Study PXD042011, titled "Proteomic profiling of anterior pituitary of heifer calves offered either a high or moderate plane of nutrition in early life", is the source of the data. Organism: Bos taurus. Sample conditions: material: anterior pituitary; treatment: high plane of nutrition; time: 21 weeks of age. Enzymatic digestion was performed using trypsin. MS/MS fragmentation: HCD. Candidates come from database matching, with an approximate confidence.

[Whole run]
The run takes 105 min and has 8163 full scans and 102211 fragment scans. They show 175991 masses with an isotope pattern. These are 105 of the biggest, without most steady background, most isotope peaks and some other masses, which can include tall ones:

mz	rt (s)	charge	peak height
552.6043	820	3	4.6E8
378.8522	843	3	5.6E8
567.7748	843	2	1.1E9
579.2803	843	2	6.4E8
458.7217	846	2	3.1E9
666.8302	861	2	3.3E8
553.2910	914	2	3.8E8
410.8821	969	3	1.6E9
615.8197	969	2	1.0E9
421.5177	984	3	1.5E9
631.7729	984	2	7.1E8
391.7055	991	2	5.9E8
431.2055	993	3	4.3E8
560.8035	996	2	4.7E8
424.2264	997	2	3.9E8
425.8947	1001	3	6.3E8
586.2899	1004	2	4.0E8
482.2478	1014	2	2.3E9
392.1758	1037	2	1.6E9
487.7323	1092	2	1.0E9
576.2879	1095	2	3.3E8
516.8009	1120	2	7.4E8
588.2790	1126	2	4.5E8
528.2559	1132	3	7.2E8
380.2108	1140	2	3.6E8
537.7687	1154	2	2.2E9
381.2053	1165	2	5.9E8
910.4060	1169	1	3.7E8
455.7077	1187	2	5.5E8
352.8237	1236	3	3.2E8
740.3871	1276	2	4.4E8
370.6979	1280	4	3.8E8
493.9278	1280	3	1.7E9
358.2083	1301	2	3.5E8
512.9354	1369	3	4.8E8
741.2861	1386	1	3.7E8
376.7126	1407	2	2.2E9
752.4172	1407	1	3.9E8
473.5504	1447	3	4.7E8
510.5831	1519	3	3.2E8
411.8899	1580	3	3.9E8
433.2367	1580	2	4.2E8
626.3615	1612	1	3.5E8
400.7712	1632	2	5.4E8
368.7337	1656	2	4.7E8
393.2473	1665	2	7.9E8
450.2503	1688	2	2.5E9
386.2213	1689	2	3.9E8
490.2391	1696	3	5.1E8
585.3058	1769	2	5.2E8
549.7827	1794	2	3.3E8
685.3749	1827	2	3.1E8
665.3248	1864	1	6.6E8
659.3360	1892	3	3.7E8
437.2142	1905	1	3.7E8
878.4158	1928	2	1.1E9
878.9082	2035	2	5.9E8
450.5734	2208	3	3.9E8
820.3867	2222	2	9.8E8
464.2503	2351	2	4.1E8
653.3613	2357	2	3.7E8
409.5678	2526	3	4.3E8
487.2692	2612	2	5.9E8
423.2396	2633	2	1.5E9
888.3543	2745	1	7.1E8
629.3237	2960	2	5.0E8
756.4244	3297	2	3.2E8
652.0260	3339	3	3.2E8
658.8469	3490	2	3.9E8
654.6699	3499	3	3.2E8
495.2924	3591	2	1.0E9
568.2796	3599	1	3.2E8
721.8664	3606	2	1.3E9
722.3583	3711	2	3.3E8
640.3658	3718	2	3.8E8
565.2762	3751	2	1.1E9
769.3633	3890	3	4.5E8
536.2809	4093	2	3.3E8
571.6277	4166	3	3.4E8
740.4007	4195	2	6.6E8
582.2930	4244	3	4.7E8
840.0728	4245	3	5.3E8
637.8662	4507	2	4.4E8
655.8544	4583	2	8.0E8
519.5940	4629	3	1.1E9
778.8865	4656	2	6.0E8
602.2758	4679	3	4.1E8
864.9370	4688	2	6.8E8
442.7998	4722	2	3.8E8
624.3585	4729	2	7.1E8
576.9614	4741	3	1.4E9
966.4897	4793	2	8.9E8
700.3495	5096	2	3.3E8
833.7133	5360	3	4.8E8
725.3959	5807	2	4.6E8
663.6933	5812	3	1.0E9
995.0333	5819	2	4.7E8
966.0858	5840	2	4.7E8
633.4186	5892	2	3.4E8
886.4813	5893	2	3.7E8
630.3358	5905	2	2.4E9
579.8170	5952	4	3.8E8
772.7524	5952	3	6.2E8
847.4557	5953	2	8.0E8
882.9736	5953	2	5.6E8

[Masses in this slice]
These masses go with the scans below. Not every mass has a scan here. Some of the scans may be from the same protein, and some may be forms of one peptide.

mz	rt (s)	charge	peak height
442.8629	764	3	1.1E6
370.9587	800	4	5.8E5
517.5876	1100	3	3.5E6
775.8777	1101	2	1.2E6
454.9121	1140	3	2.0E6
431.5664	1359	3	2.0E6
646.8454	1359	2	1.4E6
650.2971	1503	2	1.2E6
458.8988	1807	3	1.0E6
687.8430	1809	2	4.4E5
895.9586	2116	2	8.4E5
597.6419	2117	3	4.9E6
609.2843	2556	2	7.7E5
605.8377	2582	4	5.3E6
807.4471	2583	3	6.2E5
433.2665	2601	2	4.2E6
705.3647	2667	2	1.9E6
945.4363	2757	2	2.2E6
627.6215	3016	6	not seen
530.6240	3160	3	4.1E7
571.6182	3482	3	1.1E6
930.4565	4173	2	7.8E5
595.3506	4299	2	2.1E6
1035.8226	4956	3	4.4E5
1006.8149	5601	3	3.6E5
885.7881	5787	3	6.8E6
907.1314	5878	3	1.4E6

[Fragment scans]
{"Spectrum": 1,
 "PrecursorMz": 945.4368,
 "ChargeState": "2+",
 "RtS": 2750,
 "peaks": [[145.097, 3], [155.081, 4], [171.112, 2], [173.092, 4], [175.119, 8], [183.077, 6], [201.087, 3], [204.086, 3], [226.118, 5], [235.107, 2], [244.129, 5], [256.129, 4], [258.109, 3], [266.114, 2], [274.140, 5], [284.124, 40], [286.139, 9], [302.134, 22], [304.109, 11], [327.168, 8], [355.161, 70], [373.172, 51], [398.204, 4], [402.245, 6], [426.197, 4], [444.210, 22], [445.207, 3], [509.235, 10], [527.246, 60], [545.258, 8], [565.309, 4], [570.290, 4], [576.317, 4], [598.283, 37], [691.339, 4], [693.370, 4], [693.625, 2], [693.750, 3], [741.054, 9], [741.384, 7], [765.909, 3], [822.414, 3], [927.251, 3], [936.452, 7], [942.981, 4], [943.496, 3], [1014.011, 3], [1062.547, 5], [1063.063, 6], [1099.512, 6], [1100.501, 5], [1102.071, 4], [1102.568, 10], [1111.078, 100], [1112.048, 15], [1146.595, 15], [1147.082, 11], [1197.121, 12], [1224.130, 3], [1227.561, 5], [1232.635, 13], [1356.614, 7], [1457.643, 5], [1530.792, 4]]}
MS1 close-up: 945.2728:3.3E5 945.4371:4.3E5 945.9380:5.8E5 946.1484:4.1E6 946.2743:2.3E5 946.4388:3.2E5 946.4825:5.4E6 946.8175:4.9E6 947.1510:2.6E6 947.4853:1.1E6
Annotation:
171.112 b2
175.119 y1
286.139 b3
402.245 y4
565.309 y5
693.370 y6
822.414 y7
936.452 y8
1099.512 y9
1227.561 y10
1356.614 y11
Leading candidate: VADFTEQYNEQYGAVR, 90%
From: RNA-binding protein 4 (RBM4, Q3MHX3)

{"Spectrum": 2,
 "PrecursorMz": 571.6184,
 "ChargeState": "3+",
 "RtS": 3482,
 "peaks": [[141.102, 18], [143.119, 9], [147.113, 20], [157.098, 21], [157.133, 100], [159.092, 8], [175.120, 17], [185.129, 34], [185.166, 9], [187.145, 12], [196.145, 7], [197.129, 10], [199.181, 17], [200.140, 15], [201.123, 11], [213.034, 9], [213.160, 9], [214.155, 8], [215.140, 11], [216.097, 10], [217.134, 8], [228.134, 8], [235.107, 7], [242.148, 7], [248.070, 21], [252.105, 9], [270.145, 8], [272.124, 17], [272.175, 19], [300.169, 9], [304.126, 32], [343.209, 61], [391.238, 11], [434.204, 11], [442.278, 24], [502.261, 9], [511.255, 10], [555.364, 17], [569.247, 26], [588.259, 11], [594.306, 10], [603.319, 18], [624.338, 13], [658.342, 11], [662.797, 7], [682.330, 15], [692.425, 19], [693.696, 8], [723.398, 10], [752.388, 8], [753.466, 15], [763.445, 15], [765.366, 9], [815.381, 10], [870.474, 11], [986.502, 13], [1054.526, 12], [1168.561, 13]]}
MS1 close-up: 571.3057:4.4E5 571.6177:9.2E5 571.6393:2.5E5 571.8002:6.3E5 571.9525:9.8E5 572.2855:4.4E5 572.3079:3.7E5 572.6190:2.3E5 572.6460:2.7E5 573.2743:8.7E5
Annotation:
157.133 a2
175.120 y1
185.129 b2
343.209 y3
442.278 y4
555.364 y5
692.425 y6
763.445 y7
1054.526 y9
1168.561 y10
Leading candidate: AISC(cam)LNC(cam)MAHLVPAR, 99%
From: Wolframin (WFS1, G3N348)

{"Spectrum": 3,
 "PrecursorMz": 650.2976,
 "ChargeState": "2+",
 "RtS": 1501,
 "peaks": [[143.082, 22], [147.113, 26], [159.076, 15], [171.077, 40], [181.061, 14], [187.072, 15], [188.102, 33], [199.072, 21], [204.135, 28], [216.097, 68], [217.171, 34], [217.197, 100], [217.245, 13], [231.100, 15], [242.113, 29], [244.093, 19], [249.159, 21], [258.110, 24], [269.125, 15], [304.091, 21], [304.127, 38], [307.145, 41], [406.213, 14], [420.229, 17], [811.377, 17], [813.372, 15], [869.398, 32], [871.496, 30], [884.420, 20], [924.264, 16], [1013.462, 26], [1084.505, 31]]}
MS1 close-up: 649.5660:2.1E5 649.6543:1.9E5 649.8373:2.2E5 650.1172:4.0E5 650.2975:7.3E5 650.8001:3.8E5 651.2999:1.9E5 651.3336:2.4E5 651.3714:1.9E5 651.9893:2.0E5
Annotation:
147.113 y1
188.102 a2
199.072 b2-NH3
216.097 b2
269.125 b3-H2O
307.145 y2
420.229 y3
813.372 y6
884.420 y7
1013.462 y8
1084.505 y9
Leading candidate: NTAEATEYIC(cam)K, 99%
From: RNA helicase (RIGI, A0ABI0NX25)

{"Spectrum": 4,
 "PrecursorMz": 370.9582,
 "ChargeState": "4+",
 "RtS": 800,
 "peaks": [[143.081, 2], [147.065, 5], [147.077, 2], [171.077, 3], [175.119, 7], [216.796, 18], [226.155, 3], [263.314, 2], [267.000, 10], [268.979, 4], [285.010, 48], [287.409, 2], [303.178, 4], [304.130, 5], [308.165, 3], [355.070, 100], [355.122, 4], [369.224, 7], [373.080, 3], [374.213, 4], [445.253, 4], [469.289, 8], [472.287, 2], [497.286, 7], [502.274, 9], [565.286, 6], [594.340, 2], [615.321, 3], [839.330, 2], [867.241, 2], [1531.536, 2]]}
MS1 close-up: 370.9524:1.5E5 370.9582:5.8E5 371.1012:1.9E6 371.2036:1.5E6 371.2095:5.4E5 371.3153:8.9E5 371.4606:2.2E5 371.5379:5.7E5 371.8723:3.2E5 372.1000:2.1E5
Annotation:
175.119 y1
369.224 y3
497.286 y4
565.286 b5
594.340 y5
Leading candidate: HREAAPKPPQPPR, 90%
From: Dpy-19 like C-mannosyltransferase 1 (DPY19L1, F1N3H6)

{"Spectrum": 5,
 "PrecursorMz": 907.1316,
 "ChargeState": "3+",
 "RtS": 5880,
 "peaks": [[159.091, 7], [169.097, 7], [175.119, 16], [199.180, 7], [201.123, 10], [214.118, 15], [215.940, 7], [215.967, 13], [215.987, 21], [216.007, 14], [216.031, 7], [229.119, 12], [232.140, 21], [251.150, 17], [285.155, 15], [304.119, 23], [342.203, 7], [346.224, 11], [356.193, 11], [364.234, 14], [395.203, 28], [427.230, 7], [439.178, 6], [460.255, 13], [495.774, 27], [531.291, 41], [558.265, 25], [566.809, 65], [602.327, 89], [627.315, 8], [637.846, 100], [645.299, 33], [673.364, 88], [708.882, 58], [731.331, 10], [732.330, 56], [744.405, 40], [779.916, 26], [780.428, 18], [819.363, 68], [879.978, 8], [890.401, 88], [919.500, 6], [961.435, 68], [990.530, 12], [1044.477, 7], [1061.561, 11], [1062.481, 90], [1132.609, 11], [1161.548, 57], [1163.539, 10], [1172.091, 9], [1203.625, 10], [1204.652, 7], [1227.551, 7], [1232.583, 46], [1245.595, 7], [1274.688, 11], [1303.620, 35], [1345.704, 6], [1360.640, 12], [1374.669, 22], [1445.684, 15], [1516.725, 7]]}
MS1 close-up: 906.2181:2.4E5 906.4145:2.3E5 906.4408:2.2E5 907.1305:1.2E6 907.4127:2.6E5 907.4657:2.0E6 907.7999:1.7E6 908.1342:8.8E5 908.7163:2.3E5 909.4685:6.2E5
Annotation:
175.119 y1
201.123 int VT
214.118 int AAA
232.140 y2
251.150 b2
285.155 int AAAA
346.224 b3-H2O
364.234 b3
395.203 y3
460.255 b10²⁺
495.774 b11²⁺
531.291 b12²⁺
558.265 y4
566.809 b13²⁺
602.327 b14²⁺
637.846 b15²⁺
645.299 y5
673.364 b16²⁺
708.882 b17²⁺
732.330 y6
744.405 b18²⁺
779.916 b19²⁺
819.363 y7
879.978 b21²⁺
890.401 y8
919.500 b10
961.435 y9
990.530 b11
1044.477 y10-H2O
1061.561 b12
1062.481 y10
1132.609 b13
1161.548 y11
1232.583 y12
1274.688 b15
1303.620 y13
1345.704 b16
1374.669 y14
1445.684 y15
1516.725 y16
Leading candidate: HLLPTSGAAAAAAAAAAAAVTAASSSYYGR, 99%
From: RNA-binding protein 4 (RBM4, Q3MHX3)

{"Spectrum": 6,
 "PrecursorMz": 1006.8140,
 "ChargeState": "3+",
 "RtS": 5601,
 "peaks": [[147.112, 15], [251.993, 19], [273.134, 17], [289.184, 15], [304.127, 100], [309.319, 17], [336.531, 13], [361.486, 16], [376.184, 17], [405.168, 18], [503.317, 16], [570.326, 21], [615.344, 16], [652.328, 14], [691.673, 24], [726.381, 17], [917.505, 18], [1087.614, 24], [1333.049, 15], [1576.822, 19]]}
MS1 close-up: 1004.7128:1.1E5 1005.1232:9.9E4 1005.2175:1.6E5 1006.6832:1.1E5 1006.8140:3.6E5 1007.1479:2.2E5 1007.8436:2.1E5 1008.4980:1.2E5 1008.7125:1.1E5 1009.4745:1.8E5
Annotation:
147.112 y1
273.134 a2
289.184 y3
503.317 y5
726.381 b6
917.505 y8
1087.614 y10
Leading candidate: HYLQLAGDGDEELNNC(cam)TAVDWLTLAAK with an M+1 precursor, 55%
From: Wolframin (WFS1, G3N348), if the peptide is right

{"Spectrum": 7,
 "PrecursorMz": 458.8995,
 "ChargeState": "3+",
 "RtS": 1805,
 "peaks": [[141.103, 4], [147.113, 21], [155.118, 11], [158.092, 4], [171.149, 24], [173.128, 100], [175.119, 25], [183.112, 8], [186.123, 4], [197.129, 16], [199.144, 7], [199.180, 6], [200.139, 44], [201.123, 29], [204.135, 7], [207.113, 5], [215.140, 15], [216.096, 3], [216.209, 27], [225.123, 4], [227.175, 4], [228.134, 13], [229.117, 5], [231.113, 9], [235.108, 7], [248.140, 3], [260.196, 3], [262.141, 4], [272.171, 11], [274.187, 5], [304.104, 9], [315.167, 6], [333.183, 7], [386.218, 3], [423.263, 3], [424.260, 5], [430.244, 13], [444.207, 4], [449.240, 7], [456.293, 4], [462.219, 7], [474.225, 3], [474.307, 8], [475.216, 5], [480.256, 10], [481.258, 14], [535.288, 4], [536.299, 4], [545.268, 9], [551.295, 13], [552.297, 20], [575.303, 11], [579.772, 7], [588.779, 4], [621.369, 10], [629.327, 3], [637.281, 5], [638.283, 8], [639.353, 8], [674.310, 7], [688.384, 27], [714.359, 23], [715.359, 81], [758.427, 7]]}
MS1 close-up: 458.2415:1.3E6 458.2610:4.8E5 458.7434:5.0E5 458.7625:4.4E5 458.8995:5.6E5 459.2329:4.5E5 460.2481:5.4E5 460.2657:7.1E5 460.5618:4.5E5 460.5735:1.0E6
Annotation:
158.092 y1-NH3
171.149 a2
175.119 y1
199.144 b2
274.187 y2
456.293 y4-H2O
474.307 y4
579.772 y9-H2O²⁺
588.779 y9²⁺
621.369 y5
758.427 y6
Leading candidate: VVEEC(cam)HFTVVR, 90%
From: RNA helicase (RIGI, A0ABI0NX25)

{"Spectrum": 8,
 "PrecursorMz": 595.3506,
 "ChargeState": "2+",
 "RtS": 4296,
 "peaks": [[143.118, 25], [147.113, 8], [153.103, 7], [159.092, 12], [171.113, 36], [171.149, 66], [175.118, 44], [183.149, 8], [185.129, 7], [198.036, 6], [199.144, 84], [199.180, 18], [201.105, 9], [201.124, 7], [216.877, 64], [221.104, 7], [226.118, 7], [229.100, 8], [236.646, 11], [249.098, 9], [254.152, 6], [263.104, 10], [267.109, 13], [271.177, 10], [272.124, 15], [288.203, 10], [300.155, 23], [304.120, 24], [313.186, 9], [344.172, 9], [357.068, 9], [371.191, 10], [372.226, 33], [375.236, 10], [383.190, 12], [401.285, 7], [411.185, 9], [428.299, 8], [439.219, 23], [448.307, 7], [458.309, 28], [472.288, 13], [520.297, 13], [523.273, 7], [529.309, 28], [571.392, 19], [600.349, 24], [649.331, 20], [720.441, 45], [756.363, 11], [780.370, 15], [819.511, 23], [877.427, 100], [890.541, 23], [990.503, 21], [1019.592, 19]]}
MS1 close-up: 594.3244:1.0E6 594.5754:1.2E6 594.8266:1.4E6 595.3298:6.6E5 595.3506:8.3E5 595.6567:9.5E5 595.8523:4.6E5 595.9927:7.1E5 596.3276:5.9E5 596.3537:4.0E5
Annotation:
143.118 a2
153.103 b2-H2O
171.113 b2
175.118 y1
271.177 y2-NH3
272.124 int AEA
288.203 y2
300.155 b3
371.191 b4
401.285 y3
720.441 y6
819.511 y7
890.541 y8
1019.592 y9
Leading candidate: VAEAVATFLIR, 99%
From: Protein phosphatase methylesterase 1 (PPME1, Q58DN4)

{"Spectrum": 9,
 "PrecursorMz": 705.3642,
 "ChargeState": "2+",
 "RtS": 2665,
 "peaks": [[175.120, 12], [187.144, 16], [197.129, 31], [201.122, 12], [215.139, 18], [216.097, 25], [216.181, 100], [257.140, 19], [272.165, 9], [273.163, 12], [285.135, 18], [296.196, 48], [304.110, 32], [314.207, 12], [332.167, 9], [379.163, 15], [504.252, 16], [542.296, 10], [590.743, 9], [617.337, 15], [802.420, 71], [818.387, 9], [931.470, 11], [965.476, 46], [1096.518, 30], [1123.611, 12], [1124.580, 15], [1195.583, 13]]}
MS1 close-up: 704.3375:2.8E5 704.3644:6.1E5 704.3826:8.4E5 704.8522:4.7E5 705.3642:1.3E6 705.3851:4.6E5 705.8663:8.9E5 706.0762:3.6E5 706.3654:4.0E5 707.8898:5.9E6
Annotation:
175.120 y1
187.144 a2
197.129 b2-H2O
201.122 int TV
215.139 b2
216.097 int GAS
296.196 b3-H2O
314.207 b3
504.252 y5
617.337 y6
802.420 y8
965.476 y9
1096.518 y10
1195.583 y11
Leading candidate: LTVMYGQINGASR, 99%
From: E3 ubiquitin/ISG15 ligase TRIM25 (TRIM25, A6QLA8)

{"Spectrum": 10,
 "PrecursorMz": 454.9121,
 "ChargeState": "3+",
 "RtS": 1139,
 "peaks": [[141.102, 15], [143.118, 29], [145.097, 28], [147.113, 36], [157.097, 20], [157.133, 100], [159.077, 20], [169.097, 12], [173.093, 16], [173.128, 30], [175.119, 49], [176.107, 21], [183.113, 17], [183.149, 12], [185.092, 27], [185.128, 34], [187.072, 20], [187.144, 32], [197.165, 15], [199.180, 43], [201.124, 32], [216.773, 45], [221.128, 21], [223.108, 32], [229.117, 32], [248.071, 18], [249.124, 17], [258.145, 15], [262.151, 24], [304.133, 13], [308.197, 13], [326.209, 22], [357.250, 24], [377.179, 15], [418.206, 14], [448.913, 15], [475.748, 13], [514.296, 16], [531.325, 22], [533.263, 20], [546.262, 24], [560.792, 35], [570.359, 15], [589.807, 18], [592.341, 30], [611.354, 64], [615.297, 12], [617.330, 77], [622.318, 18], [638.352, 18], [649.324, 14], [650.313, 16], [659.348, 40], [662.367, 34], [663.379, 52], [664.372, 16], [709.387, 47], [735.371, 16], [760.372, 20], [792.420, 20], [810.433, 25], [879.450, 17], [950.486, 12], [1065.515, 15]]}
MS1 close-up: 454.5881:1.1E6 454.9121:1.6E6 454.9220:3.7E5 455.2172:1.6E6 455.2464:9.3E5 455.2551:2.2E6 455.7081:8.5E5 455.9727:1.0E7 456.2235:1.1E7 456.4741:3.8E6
Annotation:
147.113 y1
157.133 a2
185.128 b2
448.913 p-H2O³⁺
475.748 y9²⁺
533.263 y10²⁺
589.807 y11²⁺
592.341 y5
663.379 y6
792.420 y7
879.450 y8
950.486 y9
1065.515 y10
Leading candidate: ALIDASEASTTRK, 99%
From: E3 ubiquitin/ISG15 ligase TRIM25 (TRIM25, A6QLA8)

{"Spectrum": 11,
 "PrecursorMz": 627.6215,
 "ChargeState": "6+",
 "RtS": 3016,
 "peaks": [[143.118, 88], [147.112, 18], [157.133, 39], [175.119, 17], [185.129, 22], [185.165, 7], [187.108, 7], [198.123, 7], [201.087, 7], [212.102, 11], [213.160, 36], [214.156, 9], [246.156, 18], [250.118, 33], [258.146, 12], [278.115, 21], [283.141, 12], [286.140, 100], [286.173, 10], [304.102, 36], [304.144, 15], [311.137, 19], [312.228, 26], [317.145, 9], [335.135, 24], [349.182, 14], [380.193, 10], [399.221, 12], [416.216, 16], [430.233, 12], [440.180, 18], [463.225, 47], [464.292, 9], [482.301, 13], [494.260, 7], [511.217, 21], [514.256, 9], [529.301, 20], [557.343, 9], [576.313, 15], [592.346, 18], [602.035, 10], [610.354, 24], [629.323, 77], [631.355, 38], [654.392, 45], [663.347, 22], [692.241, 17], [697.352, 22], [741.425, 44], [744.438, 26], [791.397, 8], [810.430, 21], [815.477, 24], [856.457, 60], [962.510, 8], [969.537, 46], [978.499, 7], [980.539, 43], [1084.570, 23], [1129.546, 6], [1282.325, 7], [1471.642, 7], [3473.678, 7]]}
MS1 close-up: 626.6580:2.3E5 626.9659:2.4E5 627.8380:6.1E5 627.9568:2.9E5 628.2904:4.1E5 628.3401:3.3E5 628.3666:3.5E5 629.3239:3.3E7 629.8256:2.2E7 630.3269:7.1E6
Annotation:
157.133 a2
175.119 y1
185.129 b2
349.182 y3
463.225 y4
576.313 y5
663.347 y6
791.397 y7
Leading candidate: ALATLNHPNIVHYHNC(cam)WDGHDYDPEQSLNSSR, 60%
From: Interferon-induced, double-stranded RNA-activated protein kinase (EIF2AK2, A0AAA9SKC5), if the peptide is right

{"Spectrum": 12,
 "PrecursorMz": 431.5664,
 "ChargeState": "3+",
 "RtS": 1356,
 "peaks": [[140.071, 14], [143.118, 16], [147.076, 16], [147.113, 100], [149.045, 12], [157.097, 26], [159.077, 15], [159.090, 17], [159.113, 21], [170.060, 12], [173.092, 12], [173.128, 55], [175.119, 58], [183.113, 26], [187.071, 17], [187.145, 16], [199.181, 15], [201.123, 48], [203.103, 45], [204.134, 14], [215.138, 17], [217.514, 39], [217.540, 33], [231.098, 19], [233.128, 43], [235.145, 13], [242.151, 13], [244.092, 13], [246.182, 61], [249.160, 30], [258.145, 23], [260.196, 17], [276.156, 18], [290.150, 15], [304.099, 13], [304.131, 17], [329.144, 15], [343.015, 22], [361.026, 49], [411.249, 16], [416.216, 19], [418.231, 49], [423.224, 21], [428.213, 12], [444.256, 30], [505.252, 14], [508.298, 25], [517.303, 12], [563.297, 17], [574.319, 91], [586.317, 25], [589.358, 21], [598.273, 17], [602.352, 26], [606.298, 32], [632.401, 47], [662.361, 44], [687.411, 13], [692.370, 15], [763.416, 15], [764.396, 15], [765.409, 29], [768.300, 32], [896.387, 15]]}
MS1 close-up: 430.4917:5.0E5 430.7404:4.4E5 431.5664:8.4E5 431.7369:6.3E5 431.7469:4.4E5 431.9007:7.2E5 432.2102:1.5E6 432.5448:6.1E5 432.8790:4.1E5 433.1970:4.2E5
Annotation:
147.113 y1
242.151 int ALG
246.182 y2
329.144 int GVGD
418.231 y4
428.213 int NEAL
517.303 y5
574.319 y6
606.298 b5
687.411 y7
Leading candidate: YKNEALGVGDVK, 99%
From: Testin (TES, Q2YDE9)

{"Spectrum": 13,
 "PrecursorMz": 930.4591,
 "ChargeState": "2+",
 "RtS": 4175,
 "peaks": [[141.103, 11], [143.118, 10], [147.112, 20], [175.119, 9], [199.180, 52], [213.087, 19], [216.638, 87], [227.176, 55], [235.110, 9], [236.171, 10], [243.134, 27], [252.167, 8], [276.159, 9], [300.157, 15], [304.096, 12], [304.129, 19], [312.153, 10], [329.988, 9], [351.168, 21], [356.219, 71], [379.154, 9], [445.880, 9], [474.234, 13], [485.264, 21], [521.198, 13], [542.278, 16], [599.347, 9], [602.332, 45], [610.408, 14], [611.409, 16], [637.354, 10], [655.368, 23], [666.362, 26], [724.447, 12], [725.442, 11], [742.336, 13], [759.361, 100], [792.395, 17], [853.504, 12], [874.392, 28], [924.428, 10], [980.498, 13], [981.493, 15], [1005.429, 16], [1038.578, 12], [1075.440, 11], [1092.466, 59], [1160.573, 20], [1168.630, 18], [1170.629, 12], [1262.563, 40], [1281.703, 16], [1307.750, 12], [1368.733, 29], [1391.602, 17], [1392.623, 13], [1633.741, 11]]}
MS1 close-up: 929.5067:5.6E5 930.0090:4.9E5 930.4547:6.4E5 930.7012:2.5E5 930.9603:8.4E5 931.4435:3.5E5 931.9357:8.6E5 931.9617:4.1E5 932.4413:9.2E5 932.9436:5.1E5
Annotation:
147.112 y1
199.180 a2
213.087 int DP
227.176 b2
243.134 int LE
300.157 int LEG
356.219 b3
485.264 int LELE
637.354 b6-H2O
655.368 b6
742.336 y7-NH3
759.361 y7
874.392 y8
1005.429 y9
1075.440 y10-NH3
1092.466 y10
1262.563 y12
1391.602 y13
1633.741 y15
Leading candidate: LLELEGISMDPSNENAK, 99%
From: RNA helicase (RIGI, A0ABI0NX25)

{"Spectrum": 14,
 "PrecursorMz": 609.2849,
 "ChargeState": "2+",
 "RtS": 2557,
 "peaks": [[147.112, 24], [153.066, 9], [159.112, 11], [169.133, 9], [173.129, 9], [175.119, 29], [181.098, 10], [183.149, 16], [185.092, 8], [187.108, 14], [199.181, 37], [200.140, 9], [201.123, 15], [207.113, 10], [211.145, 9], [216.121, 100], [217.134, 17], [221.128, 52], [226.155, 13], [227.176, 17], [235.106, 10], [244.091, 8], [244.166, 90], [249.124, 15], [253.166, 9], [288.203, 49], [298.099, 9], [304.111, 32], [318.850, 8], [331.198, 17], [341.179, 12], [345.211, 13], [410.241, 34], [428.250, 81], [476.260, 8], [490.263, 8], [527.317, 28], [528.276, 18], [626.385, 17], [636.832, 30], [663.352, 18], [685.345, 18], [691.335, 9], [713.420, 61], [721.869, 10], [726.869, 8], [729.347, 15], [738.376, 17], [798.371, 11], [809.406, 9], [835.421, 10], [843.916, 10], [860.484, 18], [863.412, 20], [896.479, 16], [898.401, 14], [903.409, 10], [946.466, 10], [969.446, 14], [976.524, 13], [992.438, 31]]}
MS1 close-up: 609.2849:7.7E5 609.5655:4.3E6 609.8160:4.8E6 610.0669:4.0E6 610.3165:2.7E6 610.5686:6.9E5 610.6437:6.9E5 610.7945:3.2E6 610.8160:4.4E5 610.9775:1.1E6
Annotation:
175.119 y1
221.128 a2
249.124 b2
288.203 y2
738.376 y6
898.401 y7
969.446 y8
Leading candidate: TFAC(cam)YTADIR, 99%
From: RNA helicase (RIGI, A0ABI0NX25)

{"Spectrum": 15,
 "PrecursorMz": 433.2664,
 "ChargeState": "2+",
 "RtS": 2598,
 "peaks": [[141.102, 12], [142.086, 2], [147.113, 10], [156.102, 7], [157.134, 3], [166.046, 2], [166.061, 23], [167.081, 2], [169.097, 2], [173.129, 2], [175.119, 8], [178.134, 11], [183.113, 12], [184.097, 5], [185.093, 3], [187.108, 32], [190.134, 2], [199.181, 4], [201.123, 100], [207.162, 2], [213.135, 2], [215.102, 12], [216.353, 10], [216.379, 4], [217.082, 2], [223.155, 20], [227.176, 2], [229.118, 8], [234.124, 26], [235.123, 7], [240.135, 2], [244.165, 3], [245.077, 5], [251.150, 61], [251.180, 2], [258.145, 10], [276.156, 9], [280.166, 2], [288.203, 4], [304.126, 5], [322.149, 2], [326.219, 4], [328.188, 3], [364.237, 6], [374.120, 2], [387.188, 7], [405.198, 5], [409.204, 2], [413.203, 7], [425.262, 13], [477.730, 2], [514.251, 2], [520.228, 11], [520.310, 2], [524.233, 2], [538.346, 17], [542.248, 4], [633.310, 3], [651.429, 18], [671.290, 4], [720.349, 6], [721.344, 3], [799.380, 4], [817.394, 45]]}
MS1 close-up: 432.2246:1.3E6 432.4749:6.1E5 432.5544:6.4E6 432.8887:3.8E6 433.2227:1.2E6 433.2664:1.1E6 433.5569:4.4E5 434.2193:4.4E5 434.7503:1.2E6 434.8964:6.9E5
Annotation:
175.119 y1
187.108 a2
215.102 b2
288.203 y2
326.219 y5²⁺
328.188 b3
425.262 y3
538.346 y4
651.429 y5
Leading candidate: DVLLHLR, 98%
From: Wolframin (WFS1, G3N348)

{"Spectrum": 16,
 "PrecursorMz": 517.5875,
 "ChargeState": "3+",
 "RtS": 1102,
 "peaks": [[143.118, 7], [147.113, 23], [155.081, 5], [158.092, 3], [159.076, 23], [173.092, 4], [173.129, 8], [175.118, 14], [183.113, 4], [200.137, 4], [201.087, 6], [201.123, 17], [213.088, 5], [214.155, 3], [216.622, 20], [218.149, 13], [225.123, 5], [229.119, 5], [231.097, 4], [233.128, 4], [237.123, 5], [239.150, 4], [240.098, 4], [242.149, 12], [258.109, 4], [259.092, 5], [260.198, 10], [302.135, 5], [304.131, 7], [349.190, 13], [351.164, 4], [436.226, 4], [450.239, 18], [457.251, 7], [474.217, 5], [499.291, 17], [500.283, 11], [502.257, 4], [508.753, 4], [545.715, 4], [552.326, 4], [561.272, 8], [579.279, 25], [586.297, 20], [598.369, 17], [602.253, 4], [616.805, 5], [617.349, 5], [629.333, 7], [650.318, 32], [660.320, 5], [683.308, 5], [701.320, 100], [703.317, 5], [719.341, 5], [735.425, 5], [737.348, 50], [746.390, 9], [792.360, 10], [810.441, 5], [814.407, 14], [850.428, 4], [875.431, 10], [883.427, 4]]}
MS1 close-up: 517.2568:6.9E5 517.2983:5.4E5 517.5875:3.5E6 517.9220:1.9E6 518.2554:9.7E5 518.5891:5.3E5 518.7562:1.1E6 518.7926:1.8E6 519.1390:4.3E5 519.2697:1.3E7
Annotation:
147.113 y1
159.076 int SA
173.092 int AE-CO
200.137 y2-H2O
201.087 int AE
201.123 y2-NH3
213.088 int ET-H2O
218.149 y2
229.119 int DL
231.097 int ET
239.150 b2-NH3
302.135 int AET
304.131 int TMA
349.190 y3
351.164 b6²⁺
450.239 y4
457.251 b4
561.272 y5-H2O
579.279 y5
586.297 b5
650.318 y6
683.308 b6-H2O
701.320 b6
719.341 y7-H2O
737.348 y7
814.407 b7
850.428 y8
883.427 b8-H2O
Leading candidate: VRNSEDLSAETMAK, 99%
From: Protein phosphatase methylesterase 1 (PPME1, Q58DN4)

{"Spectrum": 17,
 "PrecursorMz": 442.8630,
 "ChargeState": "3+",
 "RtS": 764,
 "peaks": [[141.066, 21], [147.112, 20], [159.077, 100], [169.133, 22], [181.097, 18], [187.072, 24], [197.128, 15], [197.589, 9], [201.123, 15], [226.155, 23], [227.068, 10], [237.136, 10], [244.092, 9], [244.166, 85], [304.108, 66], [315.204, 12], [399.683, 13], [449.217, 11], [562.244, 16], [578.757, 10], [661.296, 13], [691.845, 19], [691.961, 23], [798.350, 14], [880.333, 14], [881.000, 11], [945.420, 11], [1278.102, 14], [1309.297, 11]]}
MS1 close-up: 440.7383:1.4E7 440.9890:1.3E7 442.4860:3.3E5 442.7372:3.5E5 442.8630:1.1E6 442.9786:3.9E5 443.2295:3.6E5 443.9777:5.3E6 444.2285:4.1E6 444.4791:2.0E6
Annotation:
147.112 y1
159.077 a2
187.072 b2
226.155 y2-H2O
237.136 int VH
244.092 int QD
244.166 y2
315.204 y3
399.683 y7²⁺
449.217 y8²⁺
562.244 y10-NH3²⁺
661.296 y6
798.350 y7
Leading candidate: DAQDVHC(cam)DAAPK, 99%
From: Biotinidase (BTD, A6QQ07)

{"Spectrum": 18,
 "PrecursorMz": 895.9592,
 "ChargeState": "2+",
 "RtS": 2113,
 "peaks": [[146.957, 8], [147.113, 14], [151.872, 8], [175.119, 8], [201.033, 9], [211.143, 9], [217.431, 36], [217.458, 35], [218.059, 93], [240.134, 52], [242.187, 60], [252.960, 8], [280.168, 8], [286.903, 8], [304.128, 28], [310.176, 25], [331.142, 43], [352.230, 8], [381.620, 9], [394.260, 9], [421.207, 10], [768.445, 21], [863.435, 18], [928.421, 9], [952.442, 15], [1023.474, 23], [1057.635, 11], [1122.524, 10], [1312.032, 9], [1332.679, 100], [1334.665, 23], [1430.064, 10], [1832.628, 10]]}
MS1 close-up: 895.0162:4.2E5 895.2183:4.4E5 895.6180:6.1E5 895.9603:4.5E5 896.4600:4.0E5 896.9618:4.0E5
Annotation:
147.113 y1
211.143 int PI
218.059 b2
242.187 int LK
310.176 y2
331.142 b3
421.207 y3-H2O
768.445 b7
952.442 y8
1023.474 y9
1332.679 y12
Leading candidate: GC(cam)LKPIVAGDQNVEYK, 99%
From: Four and a half LIM domains protein 1 (FHL1, A0AAA9S5Q9)

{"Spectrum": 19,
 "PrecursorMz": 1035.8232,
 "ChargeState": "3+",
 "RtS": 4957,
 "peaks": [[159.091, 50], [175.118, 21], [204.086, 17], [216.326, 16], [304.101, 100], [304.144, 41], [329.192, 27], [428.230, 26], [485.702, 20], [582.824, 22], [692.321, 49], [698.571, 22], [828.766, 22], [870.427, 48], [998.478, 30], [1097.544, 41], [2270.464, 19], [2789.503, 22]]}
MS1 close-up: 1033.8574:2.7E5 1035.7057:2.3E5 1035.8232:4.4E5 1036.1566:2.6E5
Annotation:
159.091 imm. W
175.118 y1
329.192 y3
428.230 b4
870.427 y8
998.478 y10
1097.544 y11
Leading candidate: LGWAMTSADLNQDGYGDLVVGAPGYSHPGR with an M+1 precursor, 60%
From: Phosphatidylinositol-glycan-specific phospholipase D (GPLD1, P80109), if the peptide is right

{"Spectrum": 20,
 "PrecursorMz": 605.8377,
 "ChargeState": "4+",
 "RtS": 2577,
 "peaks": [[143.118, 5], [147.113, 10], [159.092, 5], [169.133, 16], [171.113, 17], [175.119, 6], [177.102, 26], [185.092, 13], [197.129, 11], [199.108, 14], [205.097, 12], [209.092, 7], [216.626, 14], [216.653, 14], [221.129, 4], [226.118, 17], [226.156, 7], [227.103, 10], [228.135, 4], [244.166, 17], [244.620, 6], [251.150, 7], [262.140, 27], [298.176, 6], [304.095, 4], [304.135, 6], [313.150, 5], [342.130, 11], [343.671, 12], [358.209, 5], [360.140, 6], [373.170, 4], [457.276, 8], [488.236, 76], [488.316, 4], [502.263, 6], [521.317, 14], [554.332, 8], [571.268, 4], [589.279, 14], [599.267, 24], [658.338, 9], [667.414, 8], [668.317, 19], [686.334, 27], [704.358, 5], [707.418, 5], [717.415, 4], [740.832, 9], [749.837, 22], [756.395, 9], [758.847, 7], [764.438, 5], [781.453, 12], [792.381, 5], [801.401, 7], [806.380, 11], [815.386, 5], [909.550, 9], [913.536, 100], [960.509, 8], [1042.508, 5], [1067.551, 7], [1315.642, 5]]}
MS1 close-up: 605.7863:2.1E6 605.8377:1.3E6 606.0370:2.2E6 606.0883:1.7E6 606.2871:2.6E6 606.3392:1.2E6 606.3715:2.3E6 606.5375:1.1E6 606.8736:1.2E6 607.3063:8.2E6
Annotation:
147.113 y1
221.129 b5²⁺
226.156 b2
244.166 y2
358.209 y3
457.276 y4
554.332 b6
658.338 y12²⁺
667.414 b7
707.418 y6
756.395 y14²⁺
764.438 b8-NH3
781.453 b8
909.550 b9
1067.551 y10
Leading candidate: KPGSALLNKPVTFGSSEHLVNPK, 99%
From: E3 ubiquitin/ISG15 ligase TRIM25 (TRIM25, A6QLA8)

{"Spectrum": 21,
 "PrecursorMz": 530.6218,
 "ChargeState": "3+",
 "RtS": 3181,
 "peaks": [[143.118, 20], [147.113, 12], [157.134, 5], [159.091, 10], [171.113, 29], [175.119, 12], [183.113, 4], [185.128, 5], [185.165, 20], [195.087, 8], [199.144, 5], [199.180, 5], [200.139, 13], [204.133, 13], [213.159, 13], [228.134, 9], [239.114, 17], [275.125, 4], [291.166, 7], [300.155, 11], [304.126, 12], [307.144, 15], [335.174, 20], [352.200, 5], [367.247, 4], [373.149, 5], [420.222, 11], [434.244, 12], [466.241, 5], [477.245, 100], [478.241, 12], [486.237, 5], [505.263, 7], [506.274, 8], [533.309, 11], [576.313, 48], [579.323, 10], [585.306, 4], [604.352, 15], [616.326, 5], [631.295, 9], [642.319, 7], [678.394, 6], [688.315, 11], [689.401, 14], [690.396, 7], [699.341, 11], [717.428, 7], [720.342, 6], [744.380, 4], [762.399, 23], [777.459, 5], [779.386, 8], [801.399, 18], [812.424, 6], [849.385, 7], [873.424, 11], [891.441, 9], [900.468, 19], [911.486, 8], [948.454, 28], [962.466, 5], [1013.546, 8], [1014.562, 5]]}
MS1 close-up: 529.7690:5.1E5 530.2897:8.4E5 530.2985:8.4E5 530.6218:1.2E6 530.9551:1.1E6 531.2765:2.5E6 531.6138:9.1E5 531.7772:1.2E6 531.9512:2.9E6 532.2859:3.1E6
Annotation:
147.113 y1
200.139 a2
204.133 y2
228.134 b2
307.144 b5-H2O²⁺
335.174 y3
434.244 y4
533.309 y5
604.352 y6
631.295 b5
717.428 y7
744.380 b6
873.424 b7
Leading candidate: NLHHELELAVVMGK, 99%
From: Oxaloacetate tautomerase FAHD1, mitochondrial (FAHD1, Q2HJ98)
Looks chimeric with: LGEWVGLC(cam)K, charge 2, m/z 531.28; its peaks: b2 171.113, b3 300.155, y4 477.245, b4 486.237, y5 576.313, b5 585.306, y6 762.399, y7 891.441, y8 948.454

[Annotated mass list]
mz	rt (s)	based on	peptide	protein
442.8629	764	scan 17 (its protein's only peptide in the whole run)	DAQDVHC(cam)DAAPK	BTD (rests on one peptide)
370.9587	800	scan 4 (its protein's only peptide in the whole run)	HREAAPKPPQPPR	DPY19L1 (rests on one peptide)
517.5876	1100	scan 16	VRNSEDLSAETMAK	PPME1
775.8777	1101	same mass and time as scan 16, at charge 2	VRNSEDLSAETMAK	PPME1
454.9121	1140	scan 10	ALIDASEASTTRK	TRIM25
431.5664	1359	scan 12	YKNEALGVGDVK	TES
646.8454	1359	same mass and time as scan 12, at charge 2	YKNEALGVGDVK	TES
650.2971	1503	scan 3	NTAEATEYIC(cam)K	RIGI
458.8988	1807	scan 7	VVEEC(cam)HFTVVR	RIGI
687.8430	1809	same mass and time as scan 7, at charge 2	VVEEC(cam)HFTVVR	RIGI
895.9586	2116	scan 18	GC(cam)LKPIVAGDQNVEYK	FHL1
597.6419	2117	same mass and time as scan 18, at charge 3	GC(cam)LKPIVAGDQNVEYK	FHL1
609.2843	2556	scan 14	TFAC(cam)YTADIR	RIGI
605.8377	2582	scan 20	KPGSALLNKPVTFGSSEHLVNPK	TRIM25
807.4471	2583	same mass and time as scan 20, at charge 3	KPGSALLNKPVTFGSSEHLVNPK	TRIM25
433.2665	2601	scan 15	DVLLHLR	WFS1
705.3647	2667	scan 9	LTVMYGQINGASR	TRIM25
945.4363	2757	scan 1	VADFTEQYNEQYGAVR	RBM4
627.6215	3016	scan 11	ALATLNHPNIVHYHNC(cam)WDGHDYDPEQSLNSSR (uncertain)	EIF2AK2, if the peptide is right
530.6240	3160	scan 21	NLHHELELAVVMGK	FAHD1
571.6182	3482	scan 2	AISC(cam)LNC(cam)MAHLVPAR	WFS1
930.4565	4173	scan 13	LLELEGISMDPSNENAK	RIGI
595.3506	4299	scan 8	VAEAVATFLIR	PPME1
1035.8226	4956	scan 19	LGWAMTSADLNQDGYGDLVVGAPGYSHPGR with an M+1 precursor (uncertain)	GPLD1, if the peptide is right
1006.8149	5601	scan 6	HYLQLAGDGDEELNNC(cam)TAVDWLTLAAK with an M+1 precursor (uncertain)	WFS1, if the peptide is right
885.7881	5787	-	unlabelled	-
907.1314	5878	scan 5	HLLPTSGAAAAAAAAAAAAVTAASSSYYGR	RBM4

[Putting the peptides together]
- Scans 1 and 5: 2 peptides of RNA-binding protein 4 (RBM4, Q3MHX3). These scans cover residues 183-198 and 275-304 of its 362 residues.
- Scans 2 and 15: 2 peptides of Wolframin (WFS1, G3N348). These scans cover residues 810-816 and 842-856 of its 888 residues. Scan 6 may belong here too.
- Scans 3, 7, 13 and 14: 4 peptides of RNA helicase (RIGI, A0ABI0NX25). These scans cover residues 492-502, 672-688 and 893-913 of its 1017 residues.
- Scans 8 and 16: 2 peptides of Protein phosphatase methylesterase 1 (PPME1, Q58DN4). These scans cover residues 120-133 and 359-369 of its 380 residues.
- Scans 9, 10 and 20: 3 peptides of E3 ubiquitin/ISG15 ligase TRIM25 (TRIM25, A6QLA8). These scans cover residues 207-219, 251-263 and 395-417 of its 631 residues.